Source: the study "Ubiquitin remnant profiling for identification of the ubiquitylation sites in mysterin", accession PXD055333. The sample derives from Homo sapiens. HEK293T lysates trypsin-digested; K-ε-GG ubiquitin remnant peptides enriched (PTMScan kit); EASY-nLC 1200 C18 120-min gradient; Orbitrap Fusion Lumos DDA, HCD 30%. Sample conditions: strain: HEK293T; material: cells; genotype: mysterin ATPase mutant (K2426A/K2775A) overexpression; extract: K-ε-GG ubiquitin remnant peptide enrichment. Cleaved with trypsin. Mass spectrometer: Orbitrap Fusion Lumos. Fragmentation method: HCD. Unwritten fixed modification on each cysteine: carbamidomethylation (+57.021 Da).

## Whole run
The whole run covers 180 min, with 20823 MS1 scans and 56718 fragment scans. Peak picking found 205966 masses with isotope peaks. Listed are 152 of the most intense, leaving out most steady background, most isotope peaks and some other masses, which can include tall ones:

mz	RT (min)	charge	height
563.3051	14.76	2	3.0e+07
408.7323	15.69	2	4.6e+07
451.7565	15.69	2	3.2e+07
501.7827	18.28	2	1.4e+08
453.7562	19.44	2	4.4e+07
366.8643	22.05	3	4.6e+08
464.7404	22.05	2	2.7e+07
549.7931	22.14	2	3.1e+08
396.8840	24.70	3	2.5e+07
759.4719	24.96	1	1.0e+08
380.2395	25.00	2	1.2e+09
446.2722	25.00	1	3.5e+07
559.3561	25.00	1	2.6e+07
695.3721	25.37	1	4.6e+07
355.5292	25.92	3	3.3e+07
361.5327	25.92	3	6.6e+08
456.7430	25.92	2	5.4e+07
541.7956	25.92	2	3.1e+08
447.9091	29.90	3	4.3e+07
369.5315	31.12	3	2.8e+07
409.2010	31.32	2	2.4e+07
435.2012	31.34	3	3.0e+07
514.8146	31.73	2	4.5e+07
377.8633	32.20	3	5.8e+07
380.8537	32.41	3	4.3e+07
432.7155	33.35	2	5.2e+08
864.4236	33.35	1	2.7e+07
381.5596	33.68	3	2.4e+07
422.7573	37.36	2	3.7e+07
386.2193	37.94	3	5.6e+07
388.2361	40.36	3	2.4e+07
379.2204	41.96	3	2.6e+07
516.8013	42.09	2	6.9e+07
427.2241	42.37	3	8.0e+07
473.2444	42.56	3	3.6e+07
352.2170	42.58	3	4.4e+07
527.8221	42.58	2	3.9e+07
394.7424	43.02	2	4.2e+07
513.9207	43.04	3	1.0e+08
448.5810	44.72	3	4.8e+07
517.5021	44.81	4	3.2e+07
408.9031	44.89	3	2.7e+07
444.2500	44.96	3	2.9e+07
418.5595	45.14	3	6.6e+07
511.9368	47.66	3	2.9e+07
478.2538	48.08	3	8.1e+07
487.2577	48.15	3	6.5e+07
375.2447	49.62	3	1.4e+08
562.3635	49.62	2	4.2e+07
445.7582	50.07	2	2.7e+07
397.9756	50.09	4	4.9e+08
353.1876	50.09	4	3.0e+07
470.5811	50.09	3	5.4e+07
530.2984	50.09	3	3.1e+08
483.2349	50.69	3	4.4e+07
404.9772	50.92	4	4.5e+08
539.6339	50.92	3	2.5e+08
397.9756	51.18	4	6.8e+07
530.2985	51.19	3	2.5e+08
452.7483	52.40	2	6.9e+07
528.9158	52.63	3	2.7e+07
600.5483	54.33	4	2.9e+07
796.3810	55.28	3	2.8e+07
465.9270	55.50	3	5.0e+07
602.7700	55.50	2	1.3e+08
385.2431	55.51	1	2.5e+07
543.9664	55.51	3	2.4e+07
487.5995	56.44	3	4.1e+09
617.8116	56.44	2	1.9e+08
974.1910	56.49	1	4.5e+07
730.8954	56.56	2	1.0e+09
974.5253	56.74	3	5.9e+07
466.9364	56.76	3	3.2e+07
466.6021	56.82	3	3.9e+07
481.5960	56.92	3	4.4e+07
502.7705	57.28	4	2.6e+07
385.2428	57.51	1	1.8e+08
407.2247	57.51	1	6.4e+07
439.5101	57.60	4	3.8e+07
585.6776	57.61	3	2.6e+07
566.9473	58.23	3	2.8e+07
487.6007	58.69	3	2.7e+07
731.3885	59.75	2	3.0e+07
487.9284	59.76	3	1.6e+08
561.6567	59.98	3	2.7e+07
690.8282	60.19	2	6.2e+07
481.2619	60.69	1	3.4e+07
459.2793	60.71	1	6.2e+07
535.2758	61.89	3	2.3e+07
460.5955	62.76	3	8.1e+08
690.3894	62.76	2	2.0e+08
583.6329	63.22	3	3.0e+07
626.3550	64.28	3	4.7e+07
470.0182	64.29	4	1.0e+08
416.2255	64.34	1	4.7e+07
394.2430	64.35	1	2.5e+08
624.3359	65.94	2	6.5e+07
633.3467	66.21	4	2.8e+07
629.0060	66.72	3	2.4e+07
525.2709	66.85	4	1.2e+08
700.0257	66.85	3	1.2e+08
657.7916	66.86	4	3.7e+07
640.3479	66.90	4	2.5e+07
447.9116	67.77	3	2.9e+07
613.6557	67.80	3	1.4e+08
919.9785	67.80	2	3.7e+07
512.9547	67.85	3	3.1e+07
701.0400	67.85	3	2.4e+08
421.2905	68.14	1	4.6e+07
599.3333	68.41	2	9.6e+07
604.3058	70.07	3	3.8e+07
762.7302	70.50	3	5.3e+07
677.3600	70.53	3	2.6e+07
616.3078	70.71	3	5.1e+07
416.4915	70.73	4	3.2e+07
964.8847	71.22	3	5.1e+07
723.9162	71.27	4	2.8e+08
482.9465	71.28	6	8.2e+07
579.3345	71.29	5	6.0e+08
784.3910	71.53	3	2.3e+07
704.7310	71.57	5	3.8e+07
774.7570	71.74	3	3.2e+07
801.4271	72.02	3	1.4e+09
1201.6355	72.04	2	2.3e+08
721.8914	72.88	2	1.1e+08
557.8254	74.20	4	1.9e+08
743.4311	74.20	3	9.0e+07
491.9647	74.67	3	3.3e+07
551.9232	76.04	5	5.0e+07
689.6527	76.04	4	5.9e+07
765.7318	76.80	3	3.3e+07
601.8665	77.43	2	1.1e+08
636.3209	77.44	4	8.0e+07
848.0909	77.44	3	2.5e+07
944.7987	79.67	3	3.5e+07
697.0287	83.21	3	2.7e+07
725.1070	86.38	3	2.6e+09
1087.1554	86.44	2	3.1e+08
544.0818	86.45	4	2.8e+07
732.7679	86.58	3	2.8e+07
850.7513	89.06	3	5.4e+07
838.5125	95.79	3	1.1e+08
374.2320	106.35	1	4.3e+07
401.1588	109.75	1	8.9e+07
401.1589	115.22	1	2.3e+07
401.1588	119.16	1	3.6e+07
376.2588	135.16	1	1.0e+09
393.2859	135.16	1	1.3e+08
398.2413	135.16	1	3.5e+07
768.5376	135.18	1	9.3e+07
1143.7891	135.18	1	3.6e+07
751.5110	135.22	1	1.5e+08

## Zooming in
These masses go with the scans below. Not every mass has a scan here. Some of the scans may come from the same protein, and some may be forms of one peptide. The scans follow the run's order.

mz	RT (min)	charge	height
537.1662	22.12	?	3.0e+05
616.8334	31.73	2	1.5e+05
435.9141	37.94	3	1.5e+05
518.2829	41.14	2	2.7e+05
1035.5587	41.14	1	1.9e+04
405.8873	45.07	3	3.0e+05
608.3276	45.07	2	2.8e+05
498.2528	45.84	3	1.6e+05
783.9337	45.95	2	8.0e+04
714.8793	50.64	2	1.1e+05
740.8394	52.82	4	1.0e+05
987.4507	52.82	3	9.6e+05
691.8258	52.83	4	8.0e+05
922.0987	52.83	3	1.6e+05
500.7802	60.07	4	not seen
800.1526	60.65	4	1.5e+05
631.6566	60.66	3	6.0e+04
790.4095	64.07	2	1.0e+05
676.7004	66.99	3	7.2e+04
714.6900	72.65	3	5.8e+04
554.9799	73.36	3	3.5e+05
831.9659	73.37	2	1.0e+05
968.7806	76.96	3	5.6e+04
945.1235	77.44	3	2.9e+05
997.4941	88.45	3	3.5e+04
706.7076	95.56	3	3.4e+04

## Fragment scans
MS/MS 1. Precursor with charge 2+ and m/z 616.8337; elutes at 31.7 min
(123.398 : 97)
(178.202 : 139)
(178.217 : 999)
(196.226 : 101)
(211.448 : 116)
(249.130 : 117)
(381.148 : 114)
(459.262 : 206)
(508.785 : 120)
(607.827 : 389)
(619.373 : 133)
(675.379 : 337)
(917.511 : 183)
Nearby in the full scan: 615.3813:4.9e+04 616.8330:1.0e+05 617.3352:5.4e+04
Annotated peaks: 459.262 y7++; 607.827 parent-H2O++; 675.379 y6; 917.511 y7
Plausible peptides:
* ESVK(gg)GSLDRK (60%)

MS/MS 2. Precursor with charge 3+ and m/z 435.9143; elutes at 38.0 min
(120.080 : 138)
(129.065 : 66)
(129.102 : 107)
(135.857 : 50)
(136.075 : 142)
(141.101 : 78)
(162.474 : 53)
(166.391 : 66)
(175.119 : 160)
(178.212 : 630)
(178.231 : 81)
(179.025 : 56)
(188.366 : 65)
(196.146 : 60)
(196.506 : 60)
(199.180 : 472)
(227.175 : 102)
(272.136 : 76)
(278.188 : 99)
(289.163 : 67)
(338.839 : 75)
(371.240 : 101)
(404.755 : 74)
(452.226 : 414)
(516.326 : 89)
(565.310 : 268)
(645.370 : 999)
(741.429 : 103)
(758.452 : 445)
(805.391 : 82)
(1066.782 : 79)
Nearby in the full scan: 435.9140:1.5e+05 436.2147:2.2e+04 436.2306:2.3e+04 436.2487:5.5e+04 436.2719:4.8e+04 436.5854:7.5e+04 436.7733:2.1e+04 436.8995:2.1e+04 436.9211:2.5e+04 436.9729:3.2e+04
Annotated peaks: 136.075 Y immonium; 175.119 y1; 272.136 y2-NH3; 289.163 y2; 371.240 b2; 452.226 y3; 565.310 y4; 741.429 b5; 805.391 y6-NH3
Plausible peptides:
* KK(gg)LEQLYNR (65%)
* K(gg)KLEQLYNR (35%)

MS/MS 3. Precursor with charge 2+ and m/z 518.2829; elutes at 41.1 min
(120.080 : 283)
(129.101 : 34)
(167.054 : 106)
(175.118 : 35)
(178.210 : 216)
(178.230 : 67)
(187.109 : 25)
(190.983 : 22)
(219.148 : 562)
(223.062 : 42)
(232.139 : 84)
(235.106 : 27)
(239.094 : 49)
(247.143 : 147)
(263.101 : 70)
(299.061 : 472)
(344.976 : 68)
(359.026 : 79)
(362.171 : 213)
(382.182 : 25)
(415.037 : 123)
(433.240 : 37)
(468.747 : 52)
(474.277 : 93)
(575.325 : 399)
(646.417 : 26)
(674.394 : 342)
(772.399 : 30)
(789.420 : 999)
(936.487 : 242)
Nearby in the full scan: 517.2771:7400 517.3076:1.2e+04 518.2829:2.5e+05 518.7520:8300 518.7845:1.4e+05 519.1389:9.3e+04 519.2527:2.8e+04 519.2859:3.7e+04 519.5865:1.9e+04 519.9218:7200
Annotated peaks: 120.080 F immonium; 175.118 y1; 219.148 a2; 232.139 y2; 235.106 internal FD-CO; 247.143 b2; 263.101 internal FD; 362.171 b3; 468.747 y7++; 474.277 y3; 575.325 y4; 674.394 y5; 772.399 y6-NH3; 789.420 y6; 936.487 y7
Plausible peptides:
* VFDVTK(gg)GR (99%)

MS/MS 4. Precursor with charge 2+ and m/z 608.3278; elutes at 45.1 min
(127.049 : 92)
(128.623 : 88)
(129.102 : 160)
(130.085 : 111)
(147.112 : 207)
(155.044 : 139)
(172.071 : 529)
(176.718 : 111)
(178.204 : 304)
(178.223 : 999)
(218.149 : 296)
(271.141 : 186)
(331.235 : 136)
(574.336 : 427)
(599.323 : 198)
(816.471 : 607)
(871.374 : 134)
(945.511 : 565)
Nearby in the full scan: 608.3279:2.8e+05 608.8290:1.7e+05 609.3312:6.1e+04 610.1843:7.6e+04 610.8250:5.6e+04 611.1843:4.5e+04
Annotated peaks: 129.102 y1-H2O; 130.085 y1-NH3; 147.112 y1; 155.044 b2-NH3; 172.071 b2; 218.149 y2; 271.141 b3; 331.235 y3; 574.336 y5; 599.323 parent-H2O++; 816.471 y6; 945.511 y7
Plausible peptides:
* GNVEK(gg)GWLAK (99%)

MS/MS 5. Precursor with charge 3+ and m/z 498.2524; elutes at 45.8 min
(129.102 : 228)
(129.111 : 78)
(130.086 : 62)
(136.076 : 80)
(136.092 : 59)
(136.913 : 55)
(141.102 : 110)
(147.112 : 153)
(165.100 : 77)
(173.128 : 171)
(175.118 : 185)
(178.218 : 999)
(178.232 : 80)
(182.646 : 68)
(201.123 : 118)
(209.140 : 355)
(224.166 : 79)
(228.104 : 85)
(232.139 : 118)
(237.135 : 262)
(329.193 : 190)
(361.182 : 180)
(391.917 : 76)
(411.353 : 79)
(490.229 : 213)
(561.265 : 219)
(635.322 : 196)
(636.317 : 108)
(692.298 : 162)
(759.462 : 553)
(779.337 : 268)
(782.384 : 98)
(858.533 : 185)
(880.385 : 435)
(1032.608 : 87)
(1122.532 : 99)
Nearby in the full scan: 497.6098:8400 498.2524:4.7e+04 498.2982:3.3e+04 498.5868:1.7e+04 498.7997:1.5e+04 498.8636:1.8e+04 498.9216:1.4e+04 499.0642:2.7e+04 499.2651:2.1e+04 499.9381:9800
Annotated peaks: 173.128 a2; 175.118 y1; 201.123 b2; 361.182 y3; 490.229 y4; 561.265 y5; 692.298 y6; 779.337 y7; 880.385 y8; 1122.532 y9
Plausible peptides:
* ISGLK(gg)TSMAEGER (99%)

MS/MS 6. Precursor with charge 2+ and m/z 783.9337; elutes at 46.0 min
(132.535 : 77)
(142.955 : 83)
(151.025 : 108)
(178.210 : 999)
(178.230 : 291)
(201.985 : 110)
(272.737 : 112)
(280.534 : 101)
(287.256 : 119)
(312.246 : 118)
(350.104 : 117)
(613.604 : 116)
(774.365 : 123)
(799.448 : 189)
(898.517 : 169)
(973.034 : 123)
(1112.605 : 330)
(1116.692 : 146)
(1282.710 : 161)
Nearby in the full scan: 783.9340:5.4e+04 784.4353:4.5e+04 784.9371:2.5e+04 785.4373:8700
Annotated peaks: 799.448 y7; 898.517 y8; 1112.605 y10; 1282.710 y12
Plausible peptides:
* VGQAVDVVGQAGK(gg)PK (55%)
* VGQAVDVVGQAGKPK(gg) (35%)

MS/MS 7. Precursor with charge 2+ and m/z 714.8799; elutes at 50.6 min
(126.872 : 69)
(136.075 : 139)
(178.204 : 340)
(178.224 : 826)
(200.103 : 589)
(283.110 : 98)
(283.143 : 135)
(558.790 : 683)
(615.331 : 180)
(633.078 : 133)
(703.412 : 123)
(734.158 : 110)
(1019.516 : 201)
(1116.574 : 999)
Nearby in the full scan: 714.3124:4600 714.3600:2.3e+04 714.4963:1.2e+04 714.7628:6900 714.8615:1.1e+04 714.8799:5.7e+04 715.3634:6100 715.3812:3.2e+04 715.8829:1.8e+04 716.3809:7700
Annotated peaks: 200.103 b2; 558.790 y8++; 615.331 y9++; 1019.516 y7; 1116.574 y8
Plausible peptides:
* AQIPK(gg)MEQELK (75%)
* AQIPKMEQELK(gg) (15%)

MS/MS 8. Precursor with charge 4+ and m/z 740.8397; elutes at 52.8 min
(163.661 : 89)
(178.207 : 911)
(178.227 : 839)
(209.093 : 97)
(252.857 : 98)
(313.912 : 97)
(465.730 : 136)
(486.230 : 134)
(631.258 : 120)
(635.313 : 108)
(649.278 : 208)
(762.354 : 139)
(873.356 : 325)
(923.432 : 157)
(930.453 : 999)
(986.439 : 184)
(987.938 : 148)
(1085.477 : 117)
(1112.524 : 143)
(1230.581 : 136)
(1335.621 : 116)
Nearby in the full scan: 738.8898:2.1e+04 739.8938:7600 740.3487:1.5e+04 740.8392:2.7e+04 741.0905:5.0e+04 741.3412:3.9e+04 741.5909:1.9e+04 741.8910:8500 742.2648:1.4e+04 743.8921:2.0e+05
Annotated peaks: 209.093 b2-H2O; 465.730 y8++; 486.230 internal GEGK(gg); 631.258 b6; 649.278 y5; 762.354 y6; 873.356 b9; 923.432 y18++; 930.453 y8; 986.439 b10
Plausible peptides:
* EPTSSEQGGLEGSGSAAGEGK(gg)PALSEEER (90%)

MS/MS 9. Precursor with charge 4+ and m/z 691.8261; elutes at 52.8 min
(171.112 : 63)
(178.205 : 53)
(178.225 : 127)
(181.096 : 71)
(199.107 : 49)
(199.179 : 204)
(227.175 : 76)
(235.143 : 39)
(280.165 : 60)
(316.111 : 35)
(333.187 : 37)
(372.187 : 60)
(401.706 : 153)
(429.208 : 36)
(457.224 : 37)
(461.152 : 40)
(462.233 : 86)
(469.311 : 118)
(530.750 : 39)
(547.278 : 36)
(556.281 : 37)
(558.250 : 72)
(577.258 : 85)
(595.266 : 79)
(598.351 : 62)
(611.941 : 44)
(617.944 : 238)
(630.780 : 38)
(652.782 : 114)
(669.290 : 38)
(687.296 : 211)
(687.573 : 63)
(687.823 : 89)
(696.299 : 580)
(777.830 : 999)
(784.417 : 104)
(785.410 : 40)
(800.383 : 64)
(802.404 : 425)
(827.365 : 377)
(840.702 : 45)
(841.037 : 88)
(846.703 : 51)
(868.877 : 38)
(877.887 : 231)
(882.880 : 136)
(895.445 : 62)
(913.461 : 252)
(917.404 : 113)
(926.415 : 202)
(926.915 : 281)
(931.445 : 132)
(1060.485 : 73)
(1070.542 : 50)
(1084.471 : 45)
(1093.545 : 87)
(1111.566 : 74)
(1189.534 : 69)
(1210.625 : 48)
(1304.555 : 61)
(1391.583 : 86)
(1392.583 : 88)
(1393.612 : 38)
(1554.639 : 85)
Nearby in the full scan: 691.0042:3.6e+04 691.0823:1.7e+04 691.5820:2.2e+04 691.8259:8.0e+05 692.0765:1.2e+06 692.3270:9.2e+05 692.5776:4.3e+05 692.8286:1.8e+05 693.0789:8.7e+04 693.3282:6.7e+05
Annotated peaks: 171.112 internal PT-CO; 181.096 internal PT-H2O; 199.107 internal PT; 199.179 a2; 227.175 b2; 316.111 internal EGE; 333.187 y3; 372.187 internal K(gg)E; 401.706 y7++; 429.208 internal K(gg)EG; 457.224 y8-H2O++; 461.152 internal SDEE; 462.233 y4; 469.311 b3; 530.750 y9++; 547.278 b9-H2O++; 556.281 b9++; 558.250 internal K(gg)EGE; 577.258 y5; 595.266 y10++; 598.351 b4; 617.944 y16+++; 652.782 y11++; 687.296 y12-H2O++; 687.573 parent-NH3++++; 687.823 parent-NH3++++ isotope; 696.299 y12++; 777.830 y13++; 784.417 b6; 802.404 y7; 827.365 y14++; 846.703 y21+++; 868.877 y15-H2O++; 877.887 y15++; 895.445 b7-H2O; 913.461 b7; 917.404 y16-H2O++; 926.415 y16++; 926.915 y16++ isotope; 931.445 y8; 1060.485 y9; 1093.545 b9-H2O; 1111.566 b9; 1189.534 y10; 1210.625 b10; 1304.555 y11; 1391.583 y12; 1392.583 y12 isotope; 1554.639 y13
Plausible peptides:
* LLK(gg)EGEEPTVYSDEEEPKDESAR (99%)

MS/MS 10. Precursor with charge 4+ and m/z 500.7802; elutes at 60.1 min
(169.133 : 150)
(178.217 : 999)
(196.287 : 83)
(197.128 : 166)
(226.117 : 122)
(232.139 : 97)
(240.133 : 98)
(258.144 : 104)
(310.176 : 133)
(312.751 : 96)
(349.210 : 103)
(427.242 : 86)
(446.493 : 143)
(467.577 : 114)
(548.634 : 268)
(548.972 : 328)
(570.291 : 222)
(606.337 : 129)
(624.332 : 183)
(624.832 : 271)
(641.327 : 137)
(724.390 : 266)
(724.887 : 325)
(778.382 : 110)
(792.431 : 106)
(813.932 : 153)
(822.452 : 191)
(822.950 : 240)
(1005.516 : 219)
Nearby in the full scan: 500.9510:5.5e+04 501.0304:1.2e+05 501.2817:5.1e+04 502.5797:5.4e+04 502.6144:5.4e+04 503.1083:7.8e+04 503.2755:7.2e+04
Annotated peaks: 240.133 b3-H2O; 258.144 b3; 310.176 y2; 548.634 y14+++; 548.972 y14+++ isotope; 570.291 y4; 624.332 y10++; 624.832 y10++ isotope; 641.327 y5; 724.390 y12++; 724.887 y12++ isotope; 778.382 y6; 813.932 y14-NH3++; 822.452 y14++; 822.950 y14++ isotope; 1005.516 y9
Plausible peptides:
* LGSVPVTVK(gg)GAVHAPYYK (99%)

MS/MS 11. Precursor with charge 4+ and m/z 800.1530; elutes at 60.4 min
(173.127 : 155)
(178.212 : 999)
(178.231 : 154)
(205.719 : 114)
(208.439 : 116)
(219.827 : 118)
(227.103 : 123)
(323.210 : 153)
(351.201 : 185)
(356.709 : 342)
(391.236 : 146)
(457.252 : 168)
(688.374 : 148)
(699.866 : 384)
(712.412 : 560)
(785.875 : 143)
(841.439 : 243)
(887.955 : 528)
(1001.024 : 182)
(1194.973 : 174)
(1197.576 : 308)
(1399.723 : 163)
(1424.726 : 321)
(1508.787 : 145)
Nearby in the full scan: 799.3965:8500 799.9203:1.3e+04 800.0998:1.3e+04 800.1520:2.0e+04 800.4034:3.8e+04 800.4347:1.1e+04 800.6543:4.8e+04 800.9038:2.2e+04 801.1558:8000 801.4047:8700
Annotated peaks: 227.103 internal PE; 351.201 internal PGPV; 356.709 y5++; 391.236 internal PPPV; 712.412 y5; 841.439 y6; 887.955 y16++; 1001.024 y18++; 1197.576 b13; 1424.726 y12; 1508.787 y30-H2O++
Plausible peptides:
* YGGSVGSQPPPVAPEPGPVPSSPSQEPPTK(gg)R (60%)

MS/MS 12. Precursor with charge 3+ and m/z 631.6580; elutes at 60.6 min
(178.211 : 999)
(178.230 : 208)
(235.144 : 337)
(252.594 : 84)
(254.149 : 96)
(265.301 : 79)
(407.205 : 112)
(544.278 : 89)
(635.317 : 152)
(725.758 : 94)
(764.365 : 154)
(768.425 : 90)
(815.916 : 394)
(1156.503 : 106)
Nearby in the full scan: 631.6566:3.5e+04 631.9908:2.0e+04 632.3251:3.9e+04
Annotated peaks: 235.144 a2; 254.149 internal VPG; 407.205 y3; 544.278 y14+++; 635.317 y5; 764.365 y6; 815.916 y14++
Plausible peptides:
* YVPGVGNVTK(gg)EEVTMR (90%)

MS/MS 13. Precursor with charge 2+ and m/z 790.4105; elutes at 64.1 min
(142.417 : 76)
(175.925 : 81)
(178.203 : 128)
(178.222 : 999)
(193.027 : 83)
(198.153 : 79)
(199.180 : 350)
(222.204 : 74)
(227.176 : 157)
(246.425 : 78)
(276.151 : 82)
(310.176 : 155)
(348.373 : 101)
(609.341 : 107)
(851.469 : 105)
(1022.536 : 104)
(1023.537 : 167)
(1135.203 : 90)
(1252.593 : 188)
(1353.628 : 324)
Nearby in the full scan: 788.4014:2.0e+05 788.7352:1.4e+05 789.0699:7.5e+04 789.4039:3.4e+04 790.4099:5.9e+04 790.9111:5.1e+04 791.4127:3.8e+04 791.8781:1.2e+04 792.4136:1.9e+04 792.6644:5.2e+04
Annotated peaks: 199.180 a2; 227.176 b2; 310.176 y2; 609.341 y4; 851.469 y5; 1022.536 y7; 1252.593 y9; 1353.628 y10
Plausible peptides:
* LLTDDGNK(gg)WLYK (99%)

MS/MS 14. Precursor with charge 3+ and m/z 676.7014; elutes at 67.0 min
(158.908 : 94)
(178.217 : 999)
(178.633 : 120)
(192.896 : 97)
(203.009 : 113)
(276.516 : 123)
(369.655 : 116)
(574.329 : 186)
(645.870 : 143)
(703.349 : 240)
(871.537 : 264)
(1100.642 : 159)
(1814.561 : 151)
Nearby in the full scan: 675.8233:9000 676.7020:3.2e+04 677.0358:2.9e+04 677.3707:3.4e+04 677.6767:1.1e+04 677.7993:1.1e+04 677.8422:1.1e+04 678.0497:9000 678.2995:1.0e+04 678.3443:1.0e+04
Annotated peaks: 574.329 y4; 703.349 b6; 871.537 y7; 1100.642 y9
Plausible peptides:
* CTLTNIPQTQALLNK(gg)AK (85%)

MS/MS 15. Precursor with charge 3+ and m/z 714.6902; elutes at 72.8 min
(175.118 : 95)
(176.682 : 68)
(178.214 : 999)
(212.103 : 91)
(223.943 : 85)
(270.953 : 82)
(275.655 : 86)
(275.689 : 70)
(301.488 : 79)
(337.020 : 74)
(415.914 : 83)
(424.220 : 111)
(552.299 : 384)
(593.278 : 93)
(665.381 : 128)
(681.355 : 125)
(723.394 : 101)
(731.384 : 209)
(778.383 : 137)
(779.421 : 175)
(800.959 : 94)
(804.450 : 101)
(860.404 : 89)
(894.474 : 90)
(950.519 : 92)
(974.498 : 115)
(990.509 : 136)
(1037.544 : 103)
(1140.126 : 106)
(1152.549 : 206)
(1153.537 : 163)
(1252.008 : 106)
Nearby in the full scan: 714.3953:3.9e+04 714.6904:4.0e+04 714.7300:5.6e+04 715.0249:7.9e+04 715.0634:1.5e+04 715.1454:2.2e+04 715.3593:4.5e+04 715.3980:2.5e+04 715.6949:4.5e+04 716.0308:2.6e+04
Annotated peaks: 175.118 y1; 424.220 b4; 552.299 y4; 665.381 y5; 778.383 y12++; 779.421 y6; 860.404 b14-H2O++; 990.509 y8; 1152.549 b9
Plausible peptides:
* (pyro)-QLAQYHAK(gg)DPNNLFMVR (90%)

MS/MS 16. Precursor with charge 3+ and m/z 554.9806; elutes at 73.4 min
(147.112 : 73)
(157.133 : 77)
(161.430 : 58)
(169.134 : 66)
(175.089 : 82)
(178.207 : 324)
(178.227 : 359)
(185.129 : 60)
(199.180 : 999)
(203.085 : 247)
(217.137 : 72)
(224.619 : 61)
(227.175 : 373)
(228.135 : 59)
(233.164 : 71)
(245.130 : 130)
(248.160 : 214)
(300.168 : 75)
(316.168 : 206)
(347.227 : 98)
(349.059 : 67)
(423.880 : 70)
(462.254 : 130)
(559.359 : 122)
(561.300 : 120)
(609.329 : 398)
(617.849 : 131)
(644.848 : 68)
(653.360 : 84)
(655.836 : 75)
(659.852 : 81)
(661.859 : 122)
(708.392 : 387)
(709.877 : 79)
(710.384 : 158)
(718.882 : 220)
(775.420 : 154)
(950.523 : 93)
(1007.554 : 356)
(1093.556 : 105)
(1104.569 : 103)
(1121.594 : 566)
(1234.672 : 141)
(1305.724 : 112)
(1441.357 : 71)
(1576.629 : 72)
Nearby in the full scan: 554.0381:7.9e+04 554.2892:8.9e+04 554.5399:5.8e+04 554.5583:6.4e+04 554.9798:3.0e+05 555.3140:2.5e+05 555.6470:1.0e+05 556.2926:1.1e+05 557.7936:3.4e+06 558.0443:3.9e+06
Annotated peaks: 147.112 y1; 157.133 internal AI-CO; 175.089 internal MA-CO; 185.129 internal AI; 199.180 a2; 203.085 internal MA; 217.137 internal LM-CO; 227.175 b2; 228.135 internal IN; 245.130 internal LM; 248.160 y2; 300.168 internal GK(gg); 316.168 internal LMA; 347.227 y3; 462.254 y4; 561.300 y9++; 609.329 y5; 617.849 y10++; 644.848 y11-NH3++; 653.360 y11++; 708.392 y6; 709.877 y12-H2O++; 718.882 y12++; 775.420 y13++; 950.523 y7; 1007.554 y8; 1104.569 y9-NH3; 1121.594 y9; 1234.672 y10; 1305.724 y11
Plausible peptides:
* ILMAINGK(gg)VFDVTK (99%)

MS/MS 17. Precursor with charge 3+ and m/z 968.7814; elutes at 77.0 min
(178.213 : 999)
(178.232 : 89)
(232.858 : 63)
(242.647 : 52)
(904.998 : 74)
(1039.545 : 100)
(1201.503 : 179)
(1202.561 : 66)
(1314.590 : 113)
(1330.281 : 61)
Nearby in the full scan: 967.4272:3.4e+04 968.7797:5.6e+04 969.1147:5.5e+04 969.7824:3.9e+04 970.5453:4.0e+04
Annotated peaks: 1201.503 y10; 1314.590 y11
Plausible peptides:
* VEPEVK(gg)DSLGVYCIDAYNETMTEK (60%)

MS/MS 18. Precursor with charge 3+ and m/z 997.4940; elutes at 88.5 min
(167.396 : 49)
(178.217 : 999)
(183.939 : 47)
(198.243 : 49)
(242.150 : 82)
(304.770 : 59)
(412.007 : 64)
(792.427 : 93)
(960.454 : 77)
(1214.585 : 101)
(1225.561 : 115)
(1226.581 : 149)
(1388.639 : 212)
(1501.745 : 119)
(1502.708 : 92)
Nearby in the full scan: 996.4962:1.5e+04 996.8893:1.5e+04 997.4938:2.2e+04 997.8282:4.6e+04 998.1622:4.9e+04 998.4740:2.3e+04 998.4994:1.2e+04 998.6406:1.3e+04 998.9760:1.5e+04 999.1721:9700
Annotated peaks: 242.150 internal GLA; 792.427 y7; 960.454 b18-NH3++; 1225.561 y11; 1388.639 y12; 1501.745 y13
Plausible peptides:
* LGFTQGDVGLAMGK(gg)LYGNDFSQTTISR (60%)

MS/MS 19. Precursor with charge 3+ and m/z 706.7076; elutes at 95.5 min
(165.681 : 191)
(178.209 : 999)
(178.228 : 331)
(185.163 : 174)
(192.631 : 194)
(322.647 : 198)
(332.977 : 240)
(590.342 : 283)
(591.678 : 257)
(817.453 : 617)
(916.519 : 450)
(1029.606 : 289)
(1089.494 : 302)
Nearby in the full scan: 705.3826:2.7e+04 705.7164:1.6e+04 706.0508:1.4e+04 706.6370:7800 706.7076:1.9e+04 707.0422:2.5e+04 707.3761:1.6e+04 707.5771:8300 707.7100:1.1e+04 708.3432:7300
Annotated peaks: 185.163 a2; 817.453 y6; 916.519 y7; 1029.606 y8; 1089.494 b9
Plausible peptides:
* VLEDQFDEIIVDIATK(gg)R (60%)

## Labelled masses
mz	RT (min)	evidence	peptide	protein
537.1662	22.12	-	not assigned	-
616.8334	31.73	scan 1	ESVK(gg)GSLDRK (uncertain)	DCUN1D1, if the peptide is right
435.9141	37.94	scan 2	KK(gg)LEQLYNR (site uncertain)	DCUN1D1
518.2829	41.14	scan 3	VFDVTK(gg)GR	PGRMC1
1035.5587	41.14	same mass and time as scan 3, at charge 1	VFDVTK(gg)GR	PGRMC1
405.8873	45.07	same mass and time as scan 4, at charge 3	GNVEK(gg)GWLAK	TCAF1
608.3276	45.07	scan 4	GNVEK(gg)GWLAK	TCAF1
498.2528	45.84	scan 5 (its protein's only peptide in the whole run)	ISGLK(gg)TSMAEGER	POLR1D (rests on one peptide)
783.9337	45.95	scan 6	VGQAVDVVGQAGK(gg)PK (site uncertain)	PSMD2
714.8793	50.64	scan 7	AQIPK(gg)MEQELK (site uncertain)	DCUN1D1
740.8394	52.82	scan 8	EPTSSEQGGLEGSGSAAGEGK(gg)PALSEEER	UBXN1
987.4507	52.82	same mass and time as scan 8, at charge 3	EPTSSEQGGLEGSGSAAGEGK(gg)PALSEEER	UBXN1
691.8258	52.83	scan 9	LLK(gg)EGEEPTVYSDEEEPKDESAR	PGRMC1
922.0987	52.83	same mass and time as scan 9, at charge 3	LLK(gg)EGEEPTVYSDEEEPKDESAR	PGRMC1
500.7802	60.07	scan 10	LGSVPVTVK(gg)GAVHAPYYK	TCAF1
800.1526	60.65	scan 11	YGGSVGSQPPPVAPEPGPVPSSPSQEPPTK(gg)R (uncertain)	UBXN1, if the peptide is right
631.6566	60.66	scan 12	YVPGVGNVTK(gg)EEVTMR	UBR1
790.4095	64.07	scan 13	LLTDDGNK(gg)WLYK	PSMD2
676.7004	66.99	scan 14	CTLTNIPQTQALLNK(gg)AK	SEC24B
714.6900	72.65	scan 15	(pyro)-QLAQYHAK(gg)DPNNLFMVR	PSMD2
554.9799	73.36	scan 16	ILMAINGK(gg)VFDVTK	PGRMC1
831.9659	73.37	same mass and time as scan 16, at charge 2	ILMAINGK(gg)VFDVTK	PGRMC1
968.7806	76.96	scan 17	VEPEVK(gg)DSLGVYCIDAYNETMTEK (uncertain)	TCAF1, if the peptide is right
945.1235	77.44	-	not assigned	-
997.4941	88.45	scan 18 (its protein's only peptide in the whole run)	LGFTQGDVGLAMGK(gg)LYGNDFSQTTISR (uncertain)	POU2F1 (or a close relative), if the peptide is right (rests on one peptide)
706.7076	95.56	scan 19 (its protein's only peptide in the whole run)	VLEDQFDEIIVDIATK(gg)R (uncertain)	NSL1, if the peptide is right (rests on one peptide)

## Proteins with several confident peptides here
- Scans 2 and 7: 2 peptides of DCN1-like protein 1 (DCUN1D1, Q96GG9). These scans cover residues 63-71 and 139-149 of its 259 residues. Scan 1 may belong here too.
- Scans 3, 9 and 16: 3 peptides of Membrane-associated progesterone receptor component 1 (PGRMC1, O00264). These scans cover residues 89-104 and 170-192 of its 195 residues.
- Scans 4 and 10: 2 peptides of TRPM8 channel-associated factor 1 (TCAF1, Q9Y4C2). These scans cover residues 430-439 and 624-641 of its 921 residues. Scan 17 may belong here too.
- Scans 6, 13 and 15: 3 peptides of 26S proteasome non-ATPase regulatory subunit 2 (PSMD2, Q13200). These scans cover residues 390-401, 747-763 and 846-860 of its 908 residues.